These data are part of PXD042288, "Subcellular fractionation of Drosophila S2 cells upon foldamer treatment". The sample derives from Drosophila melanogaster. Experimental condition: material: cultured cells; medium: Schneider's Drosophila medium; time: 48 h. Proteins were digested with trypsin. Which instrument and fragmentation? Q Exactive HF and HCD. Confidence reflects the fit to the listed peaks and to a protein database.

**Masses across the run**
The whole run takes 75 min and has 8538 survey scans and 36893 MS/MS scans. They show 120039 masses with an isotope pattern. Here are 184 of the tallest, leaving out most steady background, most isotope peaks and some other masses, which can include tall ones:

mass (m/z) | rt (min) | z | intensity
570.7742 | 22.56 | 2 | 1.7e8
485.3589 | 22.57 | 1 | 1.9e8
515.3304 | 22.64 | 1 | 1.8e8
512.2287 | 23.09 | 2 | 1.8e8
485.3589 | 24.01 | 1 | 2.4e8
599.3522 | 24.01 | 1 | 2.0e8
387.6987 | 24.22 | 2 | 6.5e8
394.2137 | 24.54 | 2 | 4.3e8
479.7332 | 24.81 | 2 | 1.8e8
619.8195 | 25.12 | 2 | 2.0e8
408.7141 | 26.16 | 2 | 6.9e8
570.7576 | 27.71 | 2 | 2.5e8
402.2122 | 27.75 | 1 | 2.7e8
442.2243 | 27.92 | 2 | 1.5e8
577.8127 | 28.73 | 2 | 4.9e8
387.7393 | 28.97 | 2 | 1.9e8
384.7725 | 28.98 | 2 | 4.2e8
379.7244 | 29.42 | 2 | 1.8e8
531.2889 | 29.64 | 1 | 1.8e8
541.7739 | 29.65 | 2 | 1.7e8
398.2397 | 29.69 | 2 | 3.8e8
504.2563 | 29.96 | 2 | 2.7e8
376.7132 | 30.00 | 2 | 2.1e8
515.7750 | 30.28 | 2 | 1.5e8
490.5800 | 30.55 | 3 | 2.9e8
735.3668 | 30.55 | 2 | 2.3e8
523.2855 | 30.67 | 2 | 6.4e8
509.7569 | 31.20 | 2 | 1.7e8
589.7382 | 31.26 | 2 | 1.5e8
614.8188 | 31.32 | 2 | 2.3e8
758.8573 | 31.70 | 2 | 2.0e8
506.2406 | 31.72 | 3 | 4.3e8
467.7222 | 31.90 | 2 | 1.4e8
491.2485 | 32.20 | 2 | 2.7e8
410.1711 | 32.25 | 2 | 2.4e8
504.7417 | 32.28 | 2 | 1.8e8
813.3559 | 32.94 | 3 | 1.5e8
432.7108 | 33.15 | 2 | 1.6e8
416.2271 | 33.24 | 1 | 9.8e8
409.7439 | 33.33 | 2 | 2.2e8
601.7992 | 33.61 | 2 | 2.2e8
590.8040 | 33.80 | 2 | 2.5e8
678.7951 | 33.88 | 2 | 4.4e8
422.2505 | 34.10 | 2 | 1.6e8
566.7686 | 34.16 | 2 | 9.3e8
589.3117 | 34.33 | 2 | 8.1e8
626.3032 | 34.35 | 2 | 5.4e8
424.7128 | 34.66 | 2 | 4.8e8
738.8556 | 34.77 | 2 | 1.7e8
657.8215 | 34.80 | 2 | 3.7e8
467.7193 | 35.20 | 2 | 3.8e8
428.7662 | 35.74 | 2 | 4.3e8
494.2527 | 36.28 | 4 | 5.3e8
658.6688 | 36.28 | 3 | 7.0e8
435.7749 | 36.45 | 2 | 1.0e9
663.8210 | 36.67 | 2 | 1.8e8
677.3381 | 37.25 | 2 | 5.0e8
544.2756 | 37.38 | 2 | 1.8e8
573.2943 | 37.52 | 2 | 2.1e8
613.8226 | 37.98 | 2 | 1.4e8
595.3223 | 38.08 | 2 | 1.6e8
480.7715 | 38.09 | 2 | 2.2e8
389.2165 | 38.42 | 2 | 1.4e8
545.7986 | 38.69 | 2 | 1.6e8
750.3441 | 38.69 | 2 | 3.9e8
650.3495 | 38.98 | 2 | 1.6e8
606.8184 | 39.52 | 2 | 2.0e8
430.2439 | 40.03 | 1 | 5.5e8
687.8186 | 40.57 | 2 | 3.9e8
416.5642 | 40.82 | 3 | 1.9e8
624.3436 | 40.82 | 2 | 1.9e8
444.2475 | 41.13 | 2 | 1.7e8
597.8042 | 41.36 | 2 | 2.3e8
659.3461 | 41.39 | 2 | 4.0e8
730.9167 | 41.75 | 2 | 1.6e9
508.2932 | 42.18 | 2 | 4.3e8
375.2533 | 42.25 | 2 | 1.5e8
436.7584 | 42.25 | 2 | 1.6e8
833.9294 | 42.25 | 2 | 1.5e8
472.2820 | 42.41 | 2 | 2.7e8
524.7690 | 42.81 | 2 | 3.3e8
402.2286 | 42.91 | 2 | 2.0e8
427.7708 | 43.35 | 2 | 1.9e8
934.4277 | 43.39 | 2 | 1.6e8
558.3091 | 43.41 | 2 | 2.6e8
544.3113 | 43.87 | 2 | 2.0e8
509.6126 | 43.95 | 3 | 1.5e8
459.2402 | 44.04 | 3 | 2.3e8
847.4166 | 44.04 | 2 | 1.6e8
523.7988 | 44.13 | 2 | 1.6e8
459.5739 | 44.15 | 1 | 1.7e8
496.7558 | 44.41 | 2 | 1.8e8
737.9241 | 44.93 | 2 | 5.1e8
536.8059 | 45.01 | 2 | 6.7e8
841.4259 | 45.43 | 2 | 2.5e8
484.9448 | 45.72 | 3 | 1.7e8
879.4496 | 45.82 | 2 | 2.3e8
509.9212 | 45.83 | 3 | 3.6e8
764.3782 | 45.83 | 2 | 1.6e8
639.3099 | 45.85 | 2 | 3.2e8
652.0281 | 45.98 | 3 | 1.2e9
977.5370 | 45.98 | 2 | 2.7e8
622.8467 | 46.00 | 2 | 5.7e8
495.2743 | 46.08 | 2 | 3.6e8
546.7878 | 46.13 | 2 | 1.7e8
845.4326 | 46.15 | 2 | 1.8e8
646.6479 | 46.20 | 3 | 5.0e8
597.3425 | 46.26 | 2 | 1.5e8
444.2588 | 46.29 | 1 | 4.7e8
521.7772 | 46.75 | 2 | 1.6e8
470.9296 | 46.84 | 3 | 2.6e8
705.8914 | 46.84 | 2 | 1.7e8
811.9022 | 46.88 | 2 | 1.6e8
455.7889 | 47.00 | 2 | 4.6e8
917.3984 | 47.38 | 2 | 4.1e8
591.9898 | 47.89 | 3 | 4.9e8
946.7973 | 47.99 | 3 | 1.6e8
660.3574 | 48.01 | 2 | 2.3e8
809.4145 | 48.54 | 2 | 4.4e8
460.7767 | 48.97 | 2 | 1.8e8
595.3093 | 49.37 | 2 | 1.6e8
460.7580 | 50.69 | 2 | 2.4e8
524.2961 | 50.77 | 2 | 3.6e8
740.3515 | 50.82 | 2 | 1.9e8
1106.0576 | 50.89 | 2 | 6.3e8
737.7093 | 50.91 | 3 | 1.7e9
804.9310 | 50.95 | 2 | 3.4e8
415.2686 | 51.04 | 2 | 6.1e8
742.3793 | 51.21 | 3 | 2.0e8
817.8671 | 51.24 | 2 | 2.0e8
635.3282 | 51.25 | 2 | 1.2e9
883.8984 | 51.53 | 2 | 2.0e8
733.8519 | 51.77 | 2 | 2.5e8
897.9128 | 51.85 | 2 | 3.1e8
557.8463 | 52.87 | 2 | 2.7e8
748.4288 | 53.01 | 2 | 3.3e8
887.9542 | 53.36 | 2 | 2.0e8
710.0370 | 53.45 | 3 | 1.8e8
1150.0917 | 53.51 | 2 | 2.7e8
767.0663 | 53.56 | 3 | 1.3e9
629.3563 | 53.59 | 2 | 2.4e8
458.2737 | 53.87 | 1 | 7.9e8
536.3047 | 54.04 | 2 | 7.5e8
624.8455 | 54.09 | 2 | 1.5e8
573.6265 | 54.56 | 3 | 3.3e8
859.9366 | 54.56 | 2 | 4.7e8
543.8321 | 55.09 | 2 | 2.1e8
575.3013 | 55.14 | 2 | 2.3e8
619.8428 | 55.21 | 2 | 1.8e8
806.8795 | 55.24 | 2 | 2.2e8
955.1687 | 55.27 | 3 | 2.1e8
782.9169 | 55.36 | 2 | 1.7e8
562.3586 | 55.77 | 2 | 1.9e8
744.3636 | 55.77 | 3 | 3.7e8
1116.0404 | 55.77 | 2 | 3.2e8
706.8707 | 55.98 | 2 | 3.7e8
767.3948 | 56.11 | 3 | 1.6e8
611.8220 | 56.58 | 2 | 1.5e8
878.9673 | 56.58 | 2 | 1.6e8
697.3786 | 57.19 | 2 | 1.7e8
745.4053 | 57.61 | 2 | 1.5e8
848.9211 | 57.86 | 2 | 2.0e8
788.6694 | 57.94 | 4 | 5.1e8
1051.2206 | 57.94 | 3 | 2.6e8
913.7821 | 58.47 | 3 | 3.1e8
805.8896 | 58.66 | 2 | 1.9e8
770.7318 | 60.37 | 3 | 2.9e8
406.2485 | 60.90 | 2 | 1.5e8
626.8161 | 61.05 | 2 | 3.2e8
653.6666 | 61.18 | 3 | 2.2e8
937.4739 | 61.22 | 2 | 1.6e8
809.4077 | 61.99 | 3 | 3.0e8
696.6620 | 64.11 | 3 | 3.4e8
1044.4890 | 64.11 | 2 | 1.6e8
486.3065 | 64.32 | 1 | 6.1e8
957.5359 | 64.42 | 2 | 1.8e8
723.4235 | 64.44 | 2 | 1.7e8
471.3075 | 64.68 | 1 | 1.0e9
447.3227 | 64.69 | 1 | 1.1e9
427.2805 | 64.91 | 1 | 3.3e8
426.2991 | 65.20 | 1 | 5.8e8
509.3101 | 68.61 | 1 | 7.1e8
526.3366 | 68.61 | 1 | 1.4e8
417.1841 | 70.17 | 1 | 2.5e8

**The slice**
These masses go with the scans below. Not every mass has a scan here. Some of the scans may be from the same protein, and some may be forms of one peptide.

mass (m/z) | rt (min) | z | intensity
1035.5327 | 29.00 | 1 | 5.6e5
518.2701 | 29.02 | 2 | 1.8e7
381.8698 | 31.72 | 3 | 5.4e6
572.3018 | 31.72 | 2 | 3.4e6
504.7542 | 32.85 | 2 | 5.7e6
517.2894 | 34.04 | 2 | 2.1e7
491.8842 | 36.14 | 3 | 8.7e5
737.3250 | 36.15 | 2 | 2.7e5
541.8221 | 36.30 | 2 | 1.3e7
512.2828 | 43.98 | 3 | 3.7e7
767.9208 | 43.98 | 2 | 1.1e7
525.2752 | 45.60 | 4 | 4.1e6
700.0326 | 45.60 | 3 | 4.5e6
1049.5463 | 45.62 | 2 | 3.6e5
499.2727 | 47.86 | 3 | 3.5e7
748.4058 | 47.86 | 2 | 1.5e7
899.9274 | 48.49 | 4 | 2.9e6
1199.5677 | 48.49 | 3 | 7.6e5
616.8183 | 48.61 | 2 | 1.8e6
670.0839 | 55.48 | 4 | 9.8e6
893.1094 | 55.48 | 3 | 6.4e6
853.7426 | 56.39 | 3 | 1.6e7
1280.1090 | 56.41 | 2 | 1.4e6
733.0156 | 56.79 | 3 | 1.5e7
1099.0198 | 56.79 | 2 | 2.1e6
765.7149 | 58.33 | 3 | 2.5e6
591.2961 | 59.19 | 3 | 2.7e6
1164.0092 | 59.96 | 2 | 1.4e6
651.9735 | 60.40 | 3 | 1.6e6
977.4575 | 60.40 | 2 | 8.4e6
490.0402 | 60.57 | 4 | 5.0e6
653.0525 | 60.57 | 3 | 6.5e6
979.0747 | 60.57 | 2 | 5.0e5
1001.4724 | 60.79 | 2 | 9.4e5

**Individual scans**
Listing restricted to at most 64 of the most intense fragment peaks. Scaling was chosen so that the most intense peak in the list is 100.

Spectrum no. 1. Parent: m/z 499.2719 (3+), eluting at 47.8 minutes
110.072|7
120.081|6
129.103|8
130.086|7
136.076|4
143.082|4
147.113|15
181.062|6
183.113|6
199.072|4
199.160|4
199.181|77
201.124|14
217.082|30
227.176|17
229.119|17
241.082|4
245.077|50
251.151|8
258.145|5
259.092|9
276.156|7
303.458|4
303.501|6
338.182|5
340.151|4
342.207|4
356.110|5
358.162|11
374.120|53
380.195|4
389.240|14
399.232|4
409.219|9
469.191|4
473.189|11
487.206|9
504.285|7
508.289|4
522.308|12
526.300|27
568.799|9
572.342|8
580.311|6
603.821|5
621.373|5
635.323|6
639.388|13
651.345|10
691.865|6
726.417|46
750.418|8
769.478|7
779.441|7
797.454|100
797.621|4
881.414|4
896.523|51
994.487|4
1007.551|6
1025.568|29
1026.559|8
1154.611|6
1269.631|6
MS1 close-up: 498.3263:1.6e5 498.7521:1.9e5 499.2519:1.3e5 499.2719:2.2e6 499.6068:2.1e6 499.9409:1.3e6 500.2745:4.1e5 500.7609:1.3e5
Best hit: ILDEEVASLHLEK
Confidence in the match: near certain
Alternative assignments: none
Peaks accounted for: 797.454 (y7); 199.181 (a2); 374.120 (int. DEE); 896.523 (y8); 245.077 (int. DE); 726.417 (y6); 217.082 (int. DE-CO); 1025.568 (y9); 526.300 (y4); 227.176 (b2); 229.119 (int. LD); 147.113 (y1); 201.124 (int. SL); 389.240 (y3); 639.388 (y5); 473.189 (int. DEEV); 358.162 (int. LDE); 409.219 (int. ASLH); 259.092 (int. EE); 568.799 (y10-H2O++); 487.206 (int. LDEE); 129.103 (y1-H2O); 251.151 (int. LH); 276.156 (y2); 110.072 (Imm-H); 779.441 (y7-H2O); 130.086 (y1-NH3); 504.285 (y9-H2O++); 183.113 (int. SL-H2O); 1007.551 (y9-H2O); 1269.631 (y11); 635.323 (y11++); 1154.611 (y10); 691.865 (y12++); 258.145 (y2-H2O); 356.110 (int. DEE-H2O); 338.182 (int. SLH); 621.373 (y5-H2O); 399.232 (y7++); 241.082 (int. EE-H2O); 340.151 (int. LDE-H2O); 508.289 (y4-H2O); 342.207 (b3); 380.195 (int. HLE)

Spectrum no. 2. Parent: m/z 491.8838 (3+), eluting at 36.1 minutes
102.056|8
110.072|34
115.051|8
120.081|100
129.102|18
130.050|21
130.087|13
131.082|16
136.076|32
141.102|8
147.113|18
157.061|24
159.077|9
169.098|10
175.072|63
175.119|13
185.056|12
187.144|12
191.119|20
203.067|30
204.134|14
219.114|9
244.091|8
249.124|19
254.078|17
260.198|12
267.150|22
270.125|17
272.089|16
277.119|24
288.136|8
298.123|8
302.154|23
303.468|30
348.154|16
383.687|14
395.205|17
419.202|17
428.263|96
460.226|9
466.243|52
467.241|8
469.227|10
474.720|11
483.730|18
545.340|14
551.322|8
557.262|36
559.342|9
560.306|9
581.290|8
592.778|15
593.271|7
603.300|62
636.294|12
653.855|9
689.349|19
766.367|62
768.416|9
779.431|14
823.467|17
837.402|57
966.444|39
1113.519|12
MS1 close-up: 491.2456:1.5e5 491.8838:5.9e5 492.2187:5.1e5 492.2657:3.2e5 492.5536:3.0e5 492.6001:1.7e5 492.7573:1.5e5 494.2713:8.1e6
Best hit: DSSAFEAYHAGYR
Confidence in the match: near certain
Alternative assignments: none
Peaks accounted for: 120.081 (Imm-F); 175.072 (a2); 603.300 (y5); 766.367 (y6); 837.402 (y7); 466.243 (y4); 966.444 (y8); 557.262 (y9++); 110.072 (Imm-H); 136.076 (Imm-Y); 203.067 (b2); 277.119 (int. FE); 302.154 (y5++); 191.119 (int. AF-CO); 249.124 (int. FE-CO); 483.730 (y8++); 395.205 (y3); 419.202 (y7++); 348.154 (int. AFE); 272.089 (b3-H2O); 131.082 (int. SA-CO); 592.778 (y10++); 383.687 (y6++); 175.119 (y1); 1113.519 (y9); 185.056 (b2-H2O); 636.294 (y11++); 474.720 (y8-H2O++); 159.077 (int. SA); 219.114 (int. AF); 102.056 (Imm-E)

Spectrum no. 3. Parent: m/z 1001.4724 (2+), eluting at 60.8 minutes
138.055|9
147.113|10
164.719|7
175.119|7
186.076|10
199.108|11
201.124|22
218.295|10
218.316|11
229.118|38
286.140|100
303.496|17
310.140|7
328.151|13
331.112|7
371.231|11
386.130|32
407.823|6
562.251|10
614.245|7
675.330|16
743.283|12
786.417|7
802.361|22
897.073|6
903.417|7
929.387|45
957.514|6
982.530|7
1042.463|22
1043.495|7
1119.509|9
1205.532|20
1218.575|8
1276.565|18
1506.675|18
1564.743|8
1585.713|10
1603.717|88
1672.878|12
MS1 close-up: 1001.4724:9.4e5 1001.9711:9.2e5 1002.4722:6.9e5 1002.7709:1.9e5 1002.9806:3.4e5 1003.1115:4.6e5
Best hit: DLGLPTEAYISVEEVHDD
Confidence in the match: near certain
Alternative assignments: none
Peaks accounted for: 286.140 (b3); 1603.717 (y14); 929.387 (y8); 229.118 (b2); 386.130 (y3); 1042.463 (y9); 201.124 (a2); 802.361 (y14++); 1205.532 (y10); 1276.565 (y11); 1506.675 (y13); 328.151 (int. PTE); 743.283 (y6); 199.108 (int. PT); 1585.713 (y14-H2O); 562.251 (int. PTEAY); 614.245 (y5); 310.140 (int. PTE-H2O)

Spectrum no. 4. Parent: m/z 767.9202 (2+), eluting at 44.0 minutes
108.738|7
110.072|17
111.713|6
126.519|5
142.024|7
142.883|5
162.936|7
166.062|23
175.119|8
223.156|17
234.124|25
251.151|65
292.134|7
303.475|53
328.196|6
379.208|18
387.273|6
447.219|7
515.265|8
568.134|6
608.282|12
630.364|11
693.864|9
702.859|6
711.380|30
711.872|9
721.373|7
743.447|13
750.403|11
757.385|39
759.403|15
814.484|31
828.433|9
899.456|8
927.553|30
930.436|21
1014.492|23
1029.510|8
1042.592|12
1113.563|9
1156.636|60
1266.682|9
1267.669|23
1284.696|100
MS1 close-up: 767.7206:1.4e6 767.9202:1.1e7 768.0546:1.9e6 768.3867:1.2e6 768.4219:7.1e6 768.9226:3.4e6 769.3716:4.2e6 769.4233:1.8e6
Best hit: LHQNDIAINELVR
Confidence in the match: near certain
Alternative assignments: none
Peaks accounted for: 1284.696 (y11); 251.151 (b2); 1156.636 (y10); 814.484 (y7); 927.553 (y8); 711.380 (y12++); 1267.669 (y11-NH3); 379.208 (b3); 223.156 (a2); 110.072 (Imm-H); 759.403 (precursor-NH3++); 743.447 (y6); 608.282 (b5); 1042.592 (y9); 630.364 (y5); 1266.682 (y11-H2O); 175.119 (y1); 721.373 (b6); 387.273 (y3); 702.859 (y12-NH3++)

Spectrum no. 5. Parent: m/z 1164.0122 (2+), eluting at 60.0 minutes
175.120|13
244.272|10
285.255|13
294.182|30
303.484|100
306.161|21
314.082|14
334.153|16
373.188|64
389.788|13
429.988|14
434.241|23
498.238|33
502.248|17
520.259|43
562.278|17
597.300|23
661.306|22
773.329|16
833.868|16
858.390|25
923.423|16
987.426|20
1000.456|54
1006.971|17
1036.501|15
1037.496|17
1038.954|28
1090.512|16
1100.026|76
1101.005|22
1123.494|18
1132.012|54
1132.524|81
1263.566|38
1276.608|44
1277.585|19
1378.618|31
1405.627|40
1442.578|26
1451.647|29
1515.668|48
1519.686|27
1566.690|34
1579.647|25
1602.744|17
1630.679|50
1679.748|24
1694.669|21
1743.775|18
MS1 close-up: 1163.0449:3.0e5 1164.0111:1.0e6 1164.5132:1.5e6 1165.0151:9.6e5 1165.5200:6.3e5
Best hit: SVWFLDHDYLENM[Oxidation]YGM[Oxidation]FK
Confidence in the match: near certain
Alternative assignments: none
Peaks accounted for: 1132.524 (precursor-CH4SO++ 13C); 373.188 (b3); 1000.456 (b8); 1132.012 (precursor-CH4SO++); 1630.679 (y13-CH4SO); 1515.668 (y12-CH4SO); 1276.608 (b10); 520.259 (b4); 1405.627 (b11); 498.238 (y4); 294.182 (y2); 1519.686 (b12); 1442.578 (y11); 1579.647 (y12); 858.390 (y7-CH4SO); 597.300 (y5-CH4SO); 434.241 (y4-CH4SO); 661.306 (y5); 1694.669 (y13); 987.426 (y8-CH4SO); 1743.775 (y14-CH4SO); 502.248 (b4-H2O); 833.868 (b13++)

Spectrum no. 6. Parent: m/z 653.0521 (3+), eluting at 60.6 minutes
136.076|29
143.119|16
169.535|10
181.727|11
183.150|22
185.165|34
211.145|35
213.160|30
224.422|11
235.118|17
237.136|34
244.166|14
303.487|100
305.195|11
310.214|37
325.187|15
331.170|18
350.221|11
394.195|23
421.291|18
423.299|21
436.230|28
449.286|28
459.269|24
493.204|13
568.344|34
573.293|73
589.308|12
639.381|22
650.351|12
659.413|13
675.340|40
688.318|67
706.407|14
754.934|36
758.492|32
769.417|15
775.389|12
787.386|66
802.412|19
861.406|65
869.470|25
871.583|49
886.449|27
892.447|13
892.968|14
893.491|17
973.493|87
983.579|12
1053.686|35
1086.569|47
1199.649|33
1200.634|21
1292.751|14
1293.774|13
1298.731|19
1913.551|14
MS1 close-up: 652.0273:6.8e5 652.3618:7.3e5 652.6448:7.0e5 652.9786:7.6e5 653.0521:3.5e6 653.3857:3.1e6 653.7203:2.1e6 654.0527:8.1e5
Best hit: VIVHPLVLLSVVDHFNR
Confidence in the match: near certain
Alternative assignments: none
Peaks accounted for: 973.493 (y8); 573.293 (y4); 688.318 (y5); 787.386 (y6); 871.583 (b8); 1086.569 (y9); 310.214 (int. PLV); 754.934 (y13++); 1053.686 (b10-H2O); 211.145 (int. PL); 237.136 (int. VH); 185.165 (a2); 1199.649 (y10); 758.492 (b7); 213.160 (b2); 449.286 (b4); 436.230 (y3); 886.449 (y7); 394.195 (y6++); 183.150 (int. PL-CO); 423.299 (int. PLVL); 1298.731 (y11); 421.291 (a4); 235.118 (int. HP); 706.407 (y12++); 350.221 (int. IVH)

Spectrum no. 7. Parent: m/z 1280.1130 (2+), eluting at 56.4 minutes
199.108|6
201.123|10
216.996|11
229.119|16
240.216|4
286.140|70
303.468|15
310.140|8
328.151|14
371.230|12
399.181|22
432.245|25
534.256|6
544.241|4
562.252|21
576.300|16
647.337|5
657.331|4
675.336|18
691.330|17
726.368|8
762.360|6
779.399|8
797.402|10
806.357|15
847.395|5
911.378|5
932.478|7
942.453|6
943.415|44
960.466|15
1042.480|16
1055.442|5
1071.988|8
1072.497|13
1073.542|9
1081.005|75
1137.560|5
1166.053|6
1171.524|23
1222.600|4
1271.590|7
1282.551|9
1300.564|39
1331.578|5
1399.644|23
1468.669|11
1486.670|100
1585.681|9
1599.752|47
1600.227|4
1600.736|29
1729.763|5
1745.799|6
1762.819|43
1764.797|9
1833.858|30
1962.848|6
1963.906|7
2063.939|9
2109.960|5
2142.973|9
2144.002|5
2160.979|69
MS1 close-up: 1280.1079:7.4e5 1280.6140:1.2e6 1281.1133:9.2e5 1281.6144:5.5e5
Compared with scan 3, this peptide measures about 557.28 Da heavier. The peaks in common include that scan's b2 and b3. Shifted by that mass: scan 3's y3 to 943.415 (y9 here), y5 to 1171.524 (y11 here), y6 to 1300.564 (y12 here), y8 to 1486.670 (y14 here), y9 to 1599.752 (y15 here).
Best hit: DLGLPTEAYISVEEVHDDGSPTSK
Confidence in the match: near certain
Alternative assignments: none
Peaks accounted for: 1486.670 (y14); 1081.005 (y20++); 286.140 (b3); 2160.979 (y20); 1599.752 (y15); 943.415 (y9); 1762.819 (y16); 1300.564 (y12); 1833.858 (y17); 432.245 (y4); 1399.644 (y13); 1171.524 (y11); 562.252 (int. PTEAY); 675.336 (int. PTEAYI); 691.330 (y7); 229.119 (b2); 1042.480 (y10); 576.300 (y6); 806.357 (y8); 960.466 (b9); 328.151 (int. PTE); 1072.497 (y20-NH3++); 1468.669 (y14-H2O); 201.123 (a2); 797.402 (b8); 2063.939 (y19); 1073.542 (b10); 1282.551 (y12-H2O); 2142.973 (y20-H2O); 726.368 (b7); 779.399 (b8-H2O); 1071.988 (y20-H2O++); 310.140 (int. PTE-H2O); 932.478 (a9); 1271.590 (precursor-NH3++); 1745.799 (y16-NH3); 1166.053 (y22++); 199.108 (int. PT); 942.453 (b9-H2O); 1137.560 (y21++); 2109.960 (b20-H2O); 1222.600 (y23++)

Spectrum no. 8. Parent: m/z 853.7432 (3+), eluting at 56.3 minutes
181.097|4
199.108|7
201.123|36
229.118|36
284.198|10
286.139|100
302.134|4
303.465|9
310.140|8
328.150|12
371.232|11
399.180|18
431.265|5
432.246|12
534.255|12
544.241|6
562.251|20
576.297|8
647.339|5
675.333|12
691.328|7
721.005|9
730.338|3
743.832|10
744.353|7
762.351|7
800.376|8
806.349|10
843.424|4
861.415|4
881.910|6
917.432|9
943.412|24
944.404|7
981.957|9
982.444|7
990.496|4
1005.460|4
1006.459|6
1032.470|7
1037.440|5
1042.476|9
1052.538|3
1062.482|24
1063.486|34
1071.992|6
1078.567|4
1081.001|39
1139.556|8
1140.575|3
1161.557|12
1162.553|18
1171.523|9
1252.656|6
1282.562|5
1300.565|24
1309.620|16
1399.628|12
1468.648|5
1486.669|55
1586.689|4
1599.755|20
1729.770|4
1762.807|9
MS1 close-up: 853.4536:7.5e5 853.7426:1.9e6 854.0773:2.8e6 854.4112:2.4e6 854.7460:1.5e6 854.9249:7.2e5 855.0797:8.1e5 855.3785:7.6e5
Same neutral mass as scan 7, in a different charge state and at about the same time. Recurring here: that scan's y10, y11, y12, y13, y14, y15, y16 and y20++.
Best hit: DLGLPTEAYISVEEVHDDGSPTSK
Confidence in the match: near certain
Alternative assignments: none
Peaks accounted for: 286.139 (b3); 1486.669 (y14); 1081.001 (y20++); 229.118 (b2); 201.123 (a2); 943.412 (y9); 1300.565 (y12); 1599.755 (y15); 562.251 (int. PTEAY); 675.333 (int. PTEAYI); 432.246 (y4); 328.150 (int. PTE); 1399.628 (y13); 806.349 (y8); 743.832 (y14++); 1762.807 (y16); 981.957 (y18++); 1171.523 (y11); 917.432 (y17++); 1042.476 (y10); 800.376 (y15++); 310.140 (int. PTE-H2O); 576.297 (y6); 691.328 (y7); 1032.470 (y19++); 199.108 (int. PT); 881.910 (y16++); 1071.992 (y20-H2O++); 1468.648 (y14-H2O); 1282.562 (y12-H2O); 302.134 (int. TEA); 181.097 (int. PT-H2O)
Probable second peptide in the scan: LGLLFVGSGVSGGEEGAR [z=2] - 284.198 (b3); 1005.460 (y11); 1062.482 (y12); 1161.557 (y13)

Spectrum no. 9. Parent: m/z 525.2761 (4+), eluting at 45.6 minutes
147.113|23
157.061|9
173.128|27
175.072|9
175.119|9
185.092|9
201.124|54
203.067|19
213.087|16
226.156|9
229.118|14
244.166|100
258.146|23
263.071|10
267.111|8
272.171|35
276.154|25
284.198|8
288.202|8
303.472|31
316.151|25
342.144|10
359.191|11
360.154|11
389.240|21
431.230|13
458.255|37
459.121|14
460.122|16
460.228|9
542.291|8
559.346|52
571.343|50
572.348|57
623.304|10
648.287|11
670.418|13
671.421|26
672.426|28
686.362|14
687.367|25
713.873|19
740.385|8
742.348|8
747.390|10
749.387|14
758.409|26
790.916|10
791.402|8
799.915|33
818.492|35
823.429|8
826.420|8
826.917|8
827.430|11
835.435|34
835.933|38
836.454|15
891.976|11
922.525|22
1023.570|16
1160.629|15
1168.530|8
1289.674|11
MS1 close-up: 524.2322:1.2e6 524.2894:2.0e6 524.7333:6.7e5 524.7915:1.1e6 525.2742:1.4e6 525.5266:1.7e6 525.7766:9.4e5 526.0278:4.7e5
Best hit: LSDLATAHEHTSYIGLLEK
Confidence in the match: near certain
Alternative assignments: none
Peaks accounted for: 201.124 (b2); 559.346 (y5); 835.933 (y15++ 13C); 835.435 (y15++); 799.915 (y14++); 672.426 (y6); 173.128 (a2); 316.151 (b3); 276.154 (y2); 147.113 (y1); 258.146 (y2-H2O); 922.525 (y8); 389.240 (y3); 713.873 (y12++); 1023.570 (y9); 1160.629 (y10); 749.387 (y13++); 1289.674 (y11); 891.976 (y16++); 623.304 (b12-H2O++); 790.916 (y14-H2O++); 826.917 (y15-NH3++); 740.385 (y13-H2O++); 284.198 (int. IGL); 791.402 (b8-H2O); 826.420 (y15-H2O++)

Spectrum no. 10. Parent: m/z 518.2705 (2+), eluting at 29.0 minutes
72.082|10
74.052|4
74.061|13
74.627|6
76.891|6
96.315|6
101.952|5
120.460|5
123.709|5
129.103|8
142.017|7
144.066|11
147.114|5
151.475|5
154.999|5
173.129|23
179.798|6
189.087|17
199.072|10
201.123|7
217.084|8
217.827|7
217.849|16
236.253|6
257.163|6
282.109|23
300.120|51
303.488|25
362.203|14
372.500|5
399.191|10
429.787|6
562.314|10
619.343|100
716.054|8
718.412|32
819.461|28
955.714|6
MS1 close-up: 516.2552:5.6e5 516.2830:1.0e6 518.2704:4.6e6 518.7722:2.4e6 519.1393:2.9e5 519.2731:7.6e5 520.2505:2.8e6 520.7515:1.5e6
Best hit: DTTVGSLSQK
Confidence in the match: near certain
Alternative assignments: none
Peaks accounted for: 619.343 (y6); 300.120 (b3-H2O); 718.412 (y7); 819.461 (y8); 173.129 (int. TV-CO); 189.087 (a2); 362.203 (y3); 74.061 (Imm-T); 72.082 (Imm-V); 562.314 (y5); 399.191 (b4-H2O); 199.072 (b2-H2O); 217.084 (b2); 129.103 (y1-H2O); 201.123 (int. TV); 257.163 (y2-H2O); 147.114 (y1)

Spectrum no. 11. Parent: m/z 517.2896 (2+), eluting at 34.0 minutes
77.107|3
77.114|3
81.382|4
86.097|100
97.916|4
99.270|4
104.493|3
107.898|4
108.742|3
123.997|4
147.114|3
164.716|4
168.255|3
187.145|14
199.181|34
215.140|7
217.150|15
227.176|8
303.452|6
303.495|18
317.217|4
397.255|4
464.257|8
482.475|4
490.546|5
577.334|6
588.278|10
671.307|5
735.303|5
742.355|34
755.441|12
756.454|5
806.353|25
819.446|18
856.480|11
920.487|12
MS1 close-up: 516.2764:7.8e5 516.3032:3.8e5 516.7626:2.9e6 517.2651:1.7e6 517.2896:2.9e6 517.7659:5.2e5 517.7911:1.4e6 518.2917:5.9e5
Best hit: ITNQLM[Oxidation]GLK
Confidence in the match: near certain
Alternative assignments: none
Peaks accounted for: 86.097 (Imm-L/I); 819.446 (y7); 187.145 (a2); 920.487 (y8); 755.441 (y7-CH4SO); 464.257 (y4); 215.140 (b2); 577.334 (y5); 317.217 (y3); 147.114 (y1)

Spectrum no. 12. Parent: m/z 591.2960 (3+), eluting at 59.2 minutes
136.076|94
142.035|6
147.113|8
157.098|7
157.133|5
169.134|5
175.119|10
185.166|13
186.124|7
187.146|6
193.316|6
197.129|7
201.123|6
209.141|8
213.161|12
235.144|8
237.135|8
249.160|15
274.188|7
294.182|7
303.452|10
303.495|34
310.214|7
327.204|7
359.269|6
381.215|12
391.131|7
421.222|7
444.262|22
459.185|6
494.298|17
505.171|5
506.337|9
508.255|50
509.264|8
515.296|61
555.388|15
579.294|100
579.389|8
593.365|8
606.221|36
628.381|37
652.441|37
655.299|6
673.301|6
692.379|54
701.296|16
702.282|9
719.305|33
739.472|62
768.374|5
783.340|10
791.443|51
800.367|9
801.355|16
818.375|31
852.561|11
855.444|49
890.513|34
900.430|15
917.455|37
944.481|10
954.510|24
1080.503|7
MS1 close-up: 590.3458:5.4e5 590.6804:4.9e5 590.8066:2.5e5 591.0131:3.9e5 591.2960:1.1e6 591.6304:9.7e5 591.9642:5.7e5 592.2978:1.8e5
Best hit: TNDQM[Oxidation]LVVYLASM[Oxidation]VR
Confidence in the match: near certain
Alternative assignments: none
Peaks accounted for: 579.294 (y5); 136.076 (Imm-Y); 515.296 (y5-CH4SO); 692.379 (y6); 791.443 (y7-CH4SO); 508.255 (y4); 855.444 (y7); 628.381 (y6-CH4SO); 606.221 (b5); 890.513 (y8-CH4SO); 719.305 (b6); 818.375 (b7); 954.510 (y8); 701.296 (b6-H2O); 185.166 (int. LV-CO); 213.161 (int. LV); 175.119 (y1); 800.367 (b7-H2O); 702.282 (b6-NH3); 391.131 (int. DQM[Oxidation]); 421.222 (y3); 1080.503 (b9); 274.188 (y2); 459.185 (b4); 505.171 (int. NDQM[Oxidation])

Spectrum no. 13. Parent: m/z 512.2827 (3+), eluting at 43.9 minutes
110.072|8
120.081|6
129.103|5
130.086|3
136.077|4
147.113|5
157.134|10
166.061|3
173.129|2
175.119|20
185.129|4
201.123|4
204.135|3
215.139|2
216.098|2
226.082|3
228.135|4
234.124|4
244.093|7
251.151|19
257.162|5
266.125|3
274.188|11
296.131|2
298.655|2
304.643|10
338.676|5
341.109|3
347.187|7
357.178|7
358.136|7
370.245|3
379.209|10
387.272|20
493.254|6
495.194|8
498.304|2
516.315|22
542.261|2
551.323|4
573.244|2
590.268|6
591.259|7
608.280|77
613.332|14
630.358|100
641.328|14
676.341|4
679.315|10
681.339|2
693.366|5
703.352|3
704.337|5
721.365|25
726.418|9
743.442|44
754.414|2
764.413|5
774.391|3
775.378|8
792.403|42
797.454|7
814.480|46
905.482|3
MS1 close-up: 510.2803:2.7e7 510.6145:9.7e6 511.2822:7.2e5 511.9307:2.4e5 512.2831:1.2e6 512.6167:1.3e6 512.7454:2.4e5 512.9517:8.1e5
The same neutral mass as scan 4, at another charge and at about the same time. The peaks in common include scan 4's b3, b5, b6, y1, y3, y5, y6 and y7.
Best hit: LHQNDIAINELVR
Confidence in the match: near certain
Alternative assignments: none
Peaks accounted for: 630.358 (y5); 608.280 (b5); 814.480 (y7); 743.442 (y6); 792.403 (b7); 721.365 (b6); 516.315 (y4); 175.119 (y1); 387.272 (y3); 251.151 (b2); 613.332 (y5-NH3); 274.188 (y2); 379.209 (b3); 304.643 (b5++); 157.134 (int. IA-CO); 726.418 (y6-NH3); 775.378 (b7-NH3); 495.194 (int. HQND); 110.072 (Imm-H); 244.093 (int. NE); 797.454 (y7-NH3); 357.178 (int. INE); 358.136 (int. QND); 591.259 (b5-NH3); 590.268 (b5-H2O); 493.254 (b4); 693.366 (a6); 257.162 (y2-NH3); 704.337 (b6-NH3); 228.135 (int. IN); 185.129 (int. IA); 774.391 (b7-H2O); 905.482 (b8); 370.245 (y3-NH3); 703.352 (b6-H2O); 226.082 (int. NE-H2O); 266.125 (int. HQ); 296.131 (b5-NH3++); 498.304 (y4-H2O); 216.098 (int. NE-CO)

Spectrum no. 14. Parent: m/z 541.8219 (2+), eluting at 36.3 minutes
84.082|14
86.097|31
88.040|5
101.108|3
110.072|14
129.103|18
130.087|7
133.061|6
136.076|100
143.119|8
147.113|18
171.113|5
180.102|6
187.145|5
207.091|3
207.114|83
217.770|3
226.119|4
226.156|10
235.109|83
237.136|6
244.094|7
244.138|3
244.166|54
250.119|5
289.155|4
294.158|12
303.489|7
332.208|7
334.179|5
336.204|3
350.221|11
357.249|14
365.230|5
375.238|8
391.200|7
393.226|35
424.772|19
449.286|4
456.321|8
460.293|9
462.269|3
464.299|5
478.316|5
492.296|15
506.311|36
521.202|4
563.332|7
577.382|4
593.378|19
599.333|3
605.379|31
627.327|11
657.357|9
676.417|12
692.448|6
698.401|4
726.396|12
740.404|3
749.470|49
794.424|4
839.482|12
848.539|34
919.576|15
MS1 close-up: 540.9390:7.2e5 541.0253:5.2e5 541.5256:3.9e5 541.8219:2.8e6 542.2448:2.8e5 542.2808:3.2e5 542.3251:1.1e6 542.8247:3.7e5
Best hit: YAVGVHVLPK
Confidence in the match: near certain
Alternative assignments: none
Peaks accounted for: 136.076 (Imm-Y); 207.114 (a2); 235.109 (b2); 244.166 (y2); 749.470 (y7); 393.226 (int. VGVH); 848.539 (y8); 86.097 (Imm-L/I); 424.772 (y8++); 593.378 (y5); 147.113 (y1); 129.103 (y1-H2O); 919.576 (y9); 110.072 (Imm-H); 84.082 (Imm-K-NH3); 357.249 (y3); 726.396 (b7); 839.482 (b8); 294.158 (int. GVH); 350.221 (int. HVL); 627.327 (b6); 226.156 (y2-H2O); 460.293 (y9++); 456.321 (y4); 375.238 (y7++); 143.119 (int. AV-CO); 130.087 (y1-NH3); 391.200 (b4); 237.136 (int. VH); 692.448 (y6); 171.113 (int. AV); 334.179 (b3); 698.401 (a7); 449.286 (int. VHVL); 336.204 (int. VHV); 101.108 (Imm-K); 599.333 (a6)

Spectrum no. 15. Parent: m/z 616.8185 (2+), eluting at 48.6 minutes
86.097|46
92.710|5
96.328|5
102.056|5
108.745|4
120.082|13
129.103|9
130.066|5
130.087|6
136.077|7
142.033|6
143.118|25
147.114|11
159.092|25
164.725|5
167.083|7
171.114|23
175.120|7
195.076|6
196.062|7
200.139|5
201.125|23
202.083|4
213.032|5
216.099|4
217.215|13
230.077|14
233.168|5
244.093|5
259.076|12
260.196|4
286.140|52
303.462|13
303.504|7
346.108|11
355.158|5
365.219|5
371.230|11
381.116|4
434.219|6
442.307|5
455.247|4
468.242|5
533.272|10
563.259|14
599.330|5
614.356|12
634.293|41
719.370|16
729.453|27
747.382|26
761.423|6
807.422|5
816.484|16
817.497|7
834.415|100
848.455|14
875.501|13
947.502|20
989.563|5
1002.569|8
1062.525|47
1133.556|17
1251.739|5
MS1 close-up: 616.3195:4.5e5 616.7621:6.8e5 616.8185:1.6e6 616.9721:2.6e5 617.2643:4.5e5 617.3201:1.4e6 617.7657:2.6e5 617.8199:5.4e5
Best hit: VADISLAEW[Oxidation]GR
Confidence in the match: likely
Alternative assignments: none
Peaks accounted for: 834.415 (y7); 286.140 (b3); 1062.525 (y9); 86.097 (Imm-L/I); 634.293 (y5); 747.382 (y6); 143.118 (a2); 159.092 (Imm-W); 201.125 (int. IS); 171.114 (b2); 947.502 (y8); 1133.556 (y10); 563.259 (y4); 175.120 (y1); 434.219 (y3); 102.056 (Imm-E); 468.242 (b5-H2O)

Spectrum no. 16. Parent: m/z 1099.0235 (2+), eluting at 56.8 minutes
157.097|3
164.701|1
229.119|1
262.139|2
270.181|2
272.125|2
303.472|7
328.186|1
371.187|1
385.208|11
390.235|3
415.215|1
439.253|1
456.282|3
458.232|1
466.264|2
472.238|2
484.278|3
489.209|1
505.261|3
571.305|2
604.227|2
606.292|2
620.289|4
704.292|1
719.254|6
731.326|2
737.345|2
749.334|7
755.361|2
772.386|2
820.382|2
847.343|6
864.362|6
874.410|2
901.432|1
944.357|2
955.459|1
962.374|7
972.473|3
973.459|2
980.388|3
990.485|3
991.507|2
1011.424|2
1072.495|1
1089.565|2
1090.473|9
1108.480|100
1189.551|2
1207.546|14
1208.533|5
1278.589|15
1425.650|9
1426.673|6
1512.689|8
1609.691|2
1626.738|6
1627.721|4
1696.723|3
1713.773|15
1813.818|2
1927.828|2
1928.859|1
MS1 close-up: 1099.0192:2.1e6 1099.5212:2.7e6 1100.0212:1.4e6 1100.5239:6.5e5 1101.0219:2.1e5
Best hit: GVLDVSNSFAVPFDEDDKDK
Confidence in the match: near certain
Alternative assignments: none
Peaks accounted for: 1108.480 (y9); 1278.589 (y11); 1713.773 (y15); 1207.546 (y10); 385.208 (b4); 1090.473 (y9-H2O); 1425.650 (y12); 1512.689 (y13); 749.334 (y6); 719.254 (int. PFDEDD); 847.343 (y7-NH3); 1626.738 (y14); 864.362 (y7); 620.289 (y5); 484.278 (b5); 390.235 (y3); 456.282 (a5); 990.485 (b10); 1696.723 (y15-NH3); 157.097 (b2); 505.261 (y4); 972.473 (b10-H2O); 270.181 (b3); 1011.424 (y8); 1089.565 (b11); 604.227 (int. PFDED); 731.326 (y6-H2O); 1609.691 (y14-NH3); 973.459 (b10-NH3); 772.386 (b8); 466.264 (b5-H2O); 262.139 (y2); 1927.828 (y17); 755.361 (b8-NH3); 1189.551 (y10-H2O); 571.305 (b6); 901.432 (b9-H2O); 229.119 (int. LD); 328.186 (int. VLD); 415.215 (int. LDVS)

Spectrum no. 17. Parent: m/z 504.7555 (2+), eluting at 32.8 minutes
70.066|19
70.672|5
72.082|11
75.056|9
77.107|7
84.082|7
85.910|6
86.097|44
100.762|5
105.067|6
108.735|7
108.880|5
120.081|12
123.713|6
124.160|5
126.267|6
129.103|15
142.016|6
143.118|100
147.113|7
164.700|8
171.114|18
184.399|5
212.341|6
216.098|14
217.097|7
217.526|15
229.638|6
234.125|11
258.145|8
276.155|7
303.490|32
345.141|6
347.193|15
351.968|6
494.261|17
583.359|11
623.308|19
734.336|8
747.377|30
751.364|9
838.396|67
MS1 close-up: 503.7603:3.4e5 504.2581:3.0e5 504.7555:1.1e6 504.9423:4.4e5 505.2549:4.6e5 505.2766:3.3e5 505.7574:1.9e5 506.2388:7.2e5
Best hit: GISQEFAEK
Confidence in the match: near certain
Alternative assignments: none
Peaks accounted for: 143.118 (a2); 838.396 (y7); 86.097 (Imm-L/I); 623.308 (y5); 171.114 (b2); 494.261 (y4); 129.103 (y1-H2O); 347.193 (y3); 216.098 (int. SQ); 120.081 (Imm-F); 751.364 (y6); 734.336 (y6-NH3); 258.145 (b3); 147.113 (y1); 276.155 (y2); 84.082 (Imm-K-NH3); 345.141 (int. SQE)

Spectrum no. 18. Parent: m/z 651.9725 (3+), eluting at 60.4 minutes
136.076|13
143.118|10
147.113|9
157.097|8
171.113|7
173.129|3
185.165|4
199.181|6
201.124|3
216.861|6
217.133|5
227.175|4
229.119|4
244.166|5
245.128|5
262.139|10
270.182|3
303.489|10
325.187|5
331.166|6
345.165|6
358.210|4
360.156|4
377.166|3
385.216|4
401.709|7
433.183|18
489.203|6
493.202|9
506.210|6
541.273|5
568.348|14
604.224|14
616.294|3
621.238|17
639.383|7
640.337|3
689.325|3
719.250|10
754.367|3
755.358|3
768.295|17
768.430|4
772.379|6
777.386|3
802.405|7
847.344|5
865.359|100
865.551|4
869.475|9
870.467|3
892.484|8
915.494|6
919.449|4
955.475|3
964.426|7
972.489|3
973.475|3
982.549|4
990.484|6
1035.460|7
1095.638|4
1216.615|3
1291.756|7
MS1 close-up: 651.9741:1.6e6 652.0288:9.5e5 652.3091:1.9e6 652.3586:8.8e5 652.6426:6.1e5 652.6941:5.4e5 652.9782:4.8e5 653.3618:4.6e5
Relative to scan 16, the neutral mass is about 243.14 Da lighter. Recurring here: that scan's b2, b3, b4, b8, b10 and y2. Shifted by that mass: scan 16's y7 to 621.238 (y5 here), y8 to 768.295 (y6 here), y9 to 865.359 (y7 here), y10 to 964.426 (y8 here), y11 to 1035.460 (y9 here).
Best hit: GVLDVSNSFAVPFDEDDK
Confidence in the match: near certain
Alternative assignments: none
Peaks accounted for: 865.359 (y7); 433.183 (y7++); 768.295 (y6); 621.238 (y5); 604.224 (int. PFDED); 719.250 (int. PFDEDD); 262.139 (y2); 147.113 (y1); 157.097 (b2); 964.426 (y8); 1035.460 (y9); 990.484 (b10); 772.379 (b8); 506.210 (y4); 847.344 (y7-H2O); 217.133 (int. PF-CO); 245.128 (int. PF); 385.216 (b4); 229.119 (int. LD); 919.449 (b9); 360.156 (int. PFD); 201.124 (int. LD-CO); 972.489 (b10-H2O); 755.358 (b8-NH3); 973.475 (b10-NH3); 270.182 (b3); 377.166 (y3); 754.367 (b8-H2O)
Probable second peptide in the scan: VAPEEHPVLLTEAPLNPK [z=3] - 171.113 (b2); 244.166 (y2); 358.210 (y3); 568.348 (y5); 639.383 (y6); 768.430 (y7); 869.475 (y8); 1095.638 (y10); 1291.756 (y12)

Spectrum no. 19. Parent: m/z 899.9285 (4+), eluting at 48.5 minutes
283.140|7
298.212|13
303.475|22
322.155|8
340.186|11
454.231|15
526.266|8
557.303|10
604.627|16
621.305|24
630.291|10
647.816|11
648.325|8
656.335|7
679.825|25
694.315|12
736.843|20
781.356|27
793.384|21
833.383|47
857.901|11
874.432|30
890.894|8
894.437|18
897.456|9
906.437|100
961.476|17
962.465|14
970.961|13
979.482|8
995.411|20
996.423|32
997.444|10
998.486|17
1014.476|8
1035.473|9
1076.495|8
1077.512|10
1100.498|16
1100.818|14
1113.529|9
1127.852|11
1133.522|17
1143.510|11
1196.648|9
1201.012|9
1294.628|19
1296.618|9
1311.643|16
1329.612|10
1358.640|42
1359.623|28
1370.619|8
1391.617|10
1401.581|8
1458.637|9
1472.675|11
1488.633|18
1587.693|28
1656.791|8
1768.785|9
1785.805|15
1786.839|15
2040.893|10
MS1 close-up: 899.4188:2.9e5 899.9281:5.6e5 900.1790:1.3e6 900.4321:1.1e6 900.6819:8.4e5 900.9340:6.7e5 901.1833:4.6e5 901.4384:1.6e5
Best hit: VVVSFNVNHTVDSEEEPEINPNADKPDLGEM[Oxidation]R
Confidence in the match: near certain
Alternative assignments: none
Peaks accounted for: 906.437 (y16++); 833.383 (y7); 1358.640 (y12); 874.432 (y16-CH4SO++); 679.825 (y12++); 621.305 (y5); 793.384 (y14++); 736.843 (y13++); 1294.628 (b12-NH3); 1133.522 (y30+++); 961.476 (y8); 1100.498 (y29+++); 604.627 (y16+++); 1785.805 (b16); 454.231 (int. PEIN); 298.212 (b3); 970.961 (y17++); 340.186 (int. PEI); 647.816 (b12-NH3++); 1143.510 (y20++); 857.901 (y15++); 1472.675 (y13); 557.303 (y5-CH4SO); 997.444 (b18-H2O++); 1196.648 (b11); 1035.473 (y18++); 1768.785 (b16-NH3); 1201.012 (y21++); 979.482 (b9-NH3); 1076.495 (y9); 322.155 (y2); 1656.791 (b15); 526.266 (int. PNADK); 656.335 (b12++); 283.140 (int. PNA)

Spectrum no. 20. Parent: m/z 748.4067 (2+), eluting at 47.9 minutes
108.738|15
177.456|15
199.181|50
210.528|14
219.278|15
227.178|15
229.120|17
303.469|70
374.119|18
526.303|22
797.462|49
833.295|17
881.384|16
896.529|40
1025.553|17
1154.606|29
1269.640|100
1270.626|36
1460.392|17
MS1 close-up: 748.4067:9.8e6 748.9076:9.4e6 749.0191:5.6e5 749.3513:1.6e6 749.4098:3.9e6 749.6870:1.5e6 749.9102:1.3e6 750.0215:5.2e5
Same neutral mass as scan 1, at another charge and at about the same time. Shared peaks include scan 1's b2, y4, y7, y8, y9, y10 and y11.
Best hit: ILDEEVASLHLEK
Confidence in the match: near certain
Alternative assignments: none
Peaks accounted for: 1269.640 (y11); 199.181 (a2); 797.462 (y7); 896.529 (y8); 1154.606 (y10); 526.303 (y4); 229.120 (int. LD); 1025.553 (y9); 227.178 (b2)

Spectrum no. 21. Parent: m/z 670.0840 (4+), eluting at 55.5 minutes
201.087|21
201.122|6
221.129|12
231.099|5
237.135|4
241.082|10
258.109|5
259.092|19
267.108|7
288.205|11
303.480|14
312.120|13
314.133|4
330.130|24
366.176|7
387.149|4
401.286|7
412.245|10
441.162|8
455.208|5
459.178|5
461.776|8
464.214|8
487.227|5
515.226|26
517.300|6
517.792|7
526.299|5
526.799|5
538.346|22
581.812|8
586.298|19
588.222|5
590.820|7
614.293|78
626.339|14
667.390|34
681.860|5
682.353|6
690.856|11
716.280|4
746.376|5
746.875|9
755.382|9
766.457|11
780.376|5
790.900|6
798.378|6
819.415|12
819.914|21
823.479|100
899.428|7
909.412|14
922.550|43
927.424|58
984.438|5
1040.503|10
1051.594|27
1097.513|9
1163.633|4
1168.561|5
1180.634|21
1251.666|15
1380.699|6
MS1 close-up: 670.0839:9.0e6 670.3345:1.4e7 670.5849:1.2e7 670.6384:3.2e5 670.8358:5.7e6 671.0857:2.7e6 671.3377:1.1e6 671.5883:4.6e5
Best hit: TFEHVPSEIGAEEAEEVGVEHLLR
Confidence in the match: near certain
Alternative assignments: none
Peaks accounted for: 823.479 (y7); 614.293 (b5); 927.424 (b8); 922.550 (y8); 667.390 (y5); 1051.594 (y9); 515.226 (b4); 330.130 (int. AEE); 538.346 (y4); 819.914 (y15++ 13C); 1180.634 (y10); 201.087 (int. AE); 259.092 (int. EE); 586.298 (a5); 1251.666 (y11); 626.339 (y11++); 909.412 (b8-H2O); 312.120 (int. AEE-H2O); 819.415 (y15++); 221.129 (a2); 766.457 (y6); 288.205 (y2); 690.856 (y12++); 1040.503 (b9); 241.082 (int. EE-H2O); 412.245 (y7++); 746.875 (y13-NH3++); 755.382 (y13++); 461.776 (y8++); 581.812 (y10-H2O++); 464.214 (b8++); 366.176 (int. EHV); 267.108 (int. EH); 401.286 (y3); 517.792 (y9-NH3++); 899.428 (a8); 590.820 (y10++); 682.353 (y12-NH3++); 798.378 (b7); 790.900 (y14++); 1380.699 (y12); 681.860 (y12-H2O++); 780.376 (b7-H2O); 1168.561 (b11); 526.799 (y9++ 13C); 231.099 (int. EE-CO); 455.208 (b8-H2O++); 258.109 (int. GAE); 746.376 (y13-H2O++); 526.299 (y9++); 487.227 (a4); 387.149 (int. GAEE); 237.135 (int. HV); 314.133 (int. PSE)

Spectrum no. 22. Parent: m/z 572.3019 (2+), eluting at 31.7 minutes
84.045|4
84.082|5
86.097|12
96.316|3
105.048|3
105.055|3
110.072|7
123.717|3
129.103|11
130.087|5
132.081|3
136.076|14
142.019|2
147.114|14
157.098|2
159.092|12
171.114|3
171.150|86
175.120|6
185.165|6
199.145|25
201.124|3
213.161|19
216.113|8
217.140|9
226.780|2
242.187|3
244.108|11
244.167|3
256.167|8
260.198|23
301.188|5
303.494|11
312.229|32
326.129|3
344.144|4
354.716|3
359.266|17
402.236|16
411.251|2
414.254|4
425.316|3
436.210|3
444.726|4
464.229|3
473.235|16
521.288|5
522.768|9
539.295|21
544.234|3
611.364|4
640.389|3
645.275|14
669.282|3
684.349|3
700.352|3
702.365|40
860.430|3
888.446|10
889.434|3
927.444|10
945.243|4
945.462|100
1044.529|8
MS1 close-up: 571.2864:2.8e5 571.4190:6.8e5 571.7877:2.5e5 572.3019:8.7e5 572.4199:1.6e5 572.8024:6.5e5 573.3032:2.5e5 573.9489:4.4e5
Best hit: VVGWYHTGPK
Confidence in the match: near certain
Alternative assignments: none
Peaks accounted for: 945.462 (y8); 171.150 (a2); 702.365 (y6); 199.145 (b2); 539.295 (y5); 402.236 (y4); 473.235 (y8++); 147.114 (y1); 136.076 (Imm-Y); 159.092 (Imm-W); 129.103 (y1-H2O); 244.108 (int. GW); 927.444 (y8-H2O); 888.446 (y7); 522.768 (y9++); 1044.529 (y9); 216.113 (int. GW-CO); 256.167 (b3); 110.072 (Imm-H); 301.188 (y3); 130.087 (y1-NH3); 84.082 (Imm-K-NH3); 521.288 (y5-H2O); 444.726 (y7++); 544.234 (int. GWYH); 464.229 (y8-H2O++); 244.167 (y2); 684.349 (y6-H2O); 436.210 (y7-NH3++); 157.098 (int. VG)

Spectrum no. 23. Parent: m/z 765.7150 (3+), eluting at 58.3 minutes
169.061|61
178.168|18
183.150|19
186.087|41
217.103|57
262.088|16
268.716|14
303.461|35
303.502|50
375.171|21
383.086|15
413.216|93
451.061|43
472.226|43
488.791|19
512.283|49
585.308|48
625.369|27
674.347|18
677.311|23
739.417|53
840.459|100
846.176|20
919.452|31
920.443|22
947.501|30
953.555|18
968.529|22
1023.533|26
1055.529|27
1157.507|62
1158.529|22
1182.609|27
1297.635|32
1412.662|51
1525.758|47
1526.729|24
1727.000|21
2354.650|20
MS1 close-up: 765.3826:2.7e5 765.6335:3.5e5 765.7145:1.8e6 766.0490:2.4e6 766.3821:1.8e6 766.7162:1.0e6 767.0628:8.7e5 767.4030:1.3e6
Best hit: GQPLNM[Oxidation]ILDDGGDLTNLVHEK
Confidence in the match: very likely
Alternative assignments: none
Peaks accounted for: 840.459 (y7); 413.216 (y3); 169.061 (b2-NH3); 739.417 (y6); 1412.662 (y13); 512.283 (y4); 585.308 (int. PLNM[Oxidation]I); 1525.758 (y14); 472.226 (int. PLNM[Oxidation]); 186.087 (b2); 1297.635 (y12); 1182.609 (y11); 625.369 (y5); 1055.529 (y19++); 1023.533 (y19-CH4SO++); 375.171 (int. LNM[Oxidation]); 953.555 (y8); 262.088 (int. NM[Oxidation])

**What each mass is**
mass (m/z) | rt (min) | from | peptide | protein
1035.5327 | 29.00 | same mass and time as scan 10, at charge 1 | DTTVGSLSQK | Rpn8
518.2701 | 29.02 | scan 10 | DTTVGSLSQK | Rpn8
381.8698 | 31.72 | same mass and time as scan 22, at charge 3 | VVGWYHTGPK | Rpn8
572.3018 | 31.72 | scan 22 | VVGWYHTGPK | Rpn8
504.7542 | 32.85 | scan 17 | GISQEFAEK | CG6459 protein (A0APE4)
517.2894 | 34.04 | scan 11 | ITNQLM[Oxidation]GLK | Rpn8
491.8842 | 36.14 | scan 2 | DSSAFEAYHAGYR | CG7137
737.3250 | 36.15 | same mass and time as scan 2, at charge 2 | DSSAFEAYHAGYR | CG7137
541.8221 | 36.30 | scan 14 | YAVGVHVLPK | Ahcy
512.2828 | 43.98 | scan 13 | LHQNDIAINELVR | Rpn8
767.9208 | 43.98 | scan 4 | LHQNDIAINELVR | Rpn8
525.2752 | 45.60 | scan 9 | LSDLATAHEHTSYIGLLEK | CG6459 protein (A0APE4)
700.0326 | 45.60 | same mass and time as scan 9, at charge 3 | LSDLATAHEHTSYIGLLEK | CG6459 protein (A0APE4)
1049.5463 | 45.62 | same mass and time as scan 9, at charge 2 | LSDLATAHEHTSYIGLLEK | CG6459 protein (A0APE4)
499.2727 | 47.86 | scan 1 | ILDEEVASLHLEK | Ahcy
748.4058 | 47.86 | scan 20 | ILDEEVASLHLEK | Ahcy
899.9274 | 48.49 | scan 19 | VVVSFNVNHTVDSEEEPEINPNADKPDLGEM[Oxidation]R | CG6459 protein (A0APE4)
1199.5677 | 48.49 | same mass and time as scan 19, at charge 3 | VVVSFNVNHTVDSEEEPEINPNADKPDLGEM[Oxidation]R | CG6459 protein (A0APE4)
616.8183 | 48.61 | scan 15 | VADISLAEW[Oxidation]GR (uncertain) | Ahcy, if the peptide is right
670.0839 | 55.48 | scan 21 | TFEHVPSEIGAEEAEEVGVEHLLR | Rpn8
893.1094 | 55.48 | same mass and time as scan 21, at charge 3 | TFEHVPSEIGAEEAEEVGVEHLLR | Rpn8
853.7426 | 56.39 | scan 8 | DLGLPTEAYISVEEVHDDGSPTSK | Rpn8
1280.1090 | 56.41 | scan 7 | DLGLPTEAYISVEEVHDDGSPTSK | Rpn8
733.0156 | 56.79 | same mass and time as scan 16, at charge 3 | GVLDVSNSFAVPFDEDDKDK | Rpn8
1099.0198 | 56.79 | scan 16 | GVLDVSNSFAVPFDEDDKDK | Rpn8
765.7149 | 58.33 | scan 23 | GQPLNM[Oxidation]ILDDGGDLTNLVHEK | Ahcy
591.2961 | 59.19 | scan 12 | TNDQM[Oxidation]LVVYLASM[Oxidation]VR | Rpn8
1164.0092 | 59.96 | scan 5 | SVWFLDHDYLENM[Oxidation]YGM[Oxidation]FK | Rpn8
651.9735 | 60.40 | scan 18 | GVLDVSNSFAVPFDEDDK | Rpn8
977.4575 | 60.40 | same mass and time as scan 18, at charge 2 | GVLDVSNSFAVPFDEDDK | Rpn8
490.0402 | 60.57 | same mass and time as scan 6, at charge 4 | VIVHPLVLLSVVDHFNR | Rpn8
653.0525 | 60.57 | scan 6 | VIVHPLVLLSVVDHFNR | Rpn8
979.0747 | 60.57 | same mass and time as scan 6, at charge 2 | VIVHPLVLLSVVDHFNR | Rpn8
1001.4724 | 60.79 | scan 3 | DLGLPTEAYISVEEVHDD | Rpn8

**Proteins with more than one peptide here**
- Scans 1, 14, 20 and 23: 3 peptides of Adenosylhomocysteinase (Ahcy, Q27580). These scans cover residues 122-142 and 379-401 of its 432 residues. Scan 15 may belong here too.
- Scans 3, 4, 5, 6, 7, 8, 10, 11, 12, 13, 16, 18, 21 and 22: 12 peptides of 26S proteasome non-ATPase regulatory subunit 7 (Rpn8, P26270). These scans cover residues 11-27, 49-86, 94-116, 133-180, 184-202 and 256-270 of its 338 residues.
- Scans 9, 17 and 19: 3 peptides of CG6459 protein (CG6459, A0APE4). These scans cover residues 120-151 and 227-254 of its 263 residues.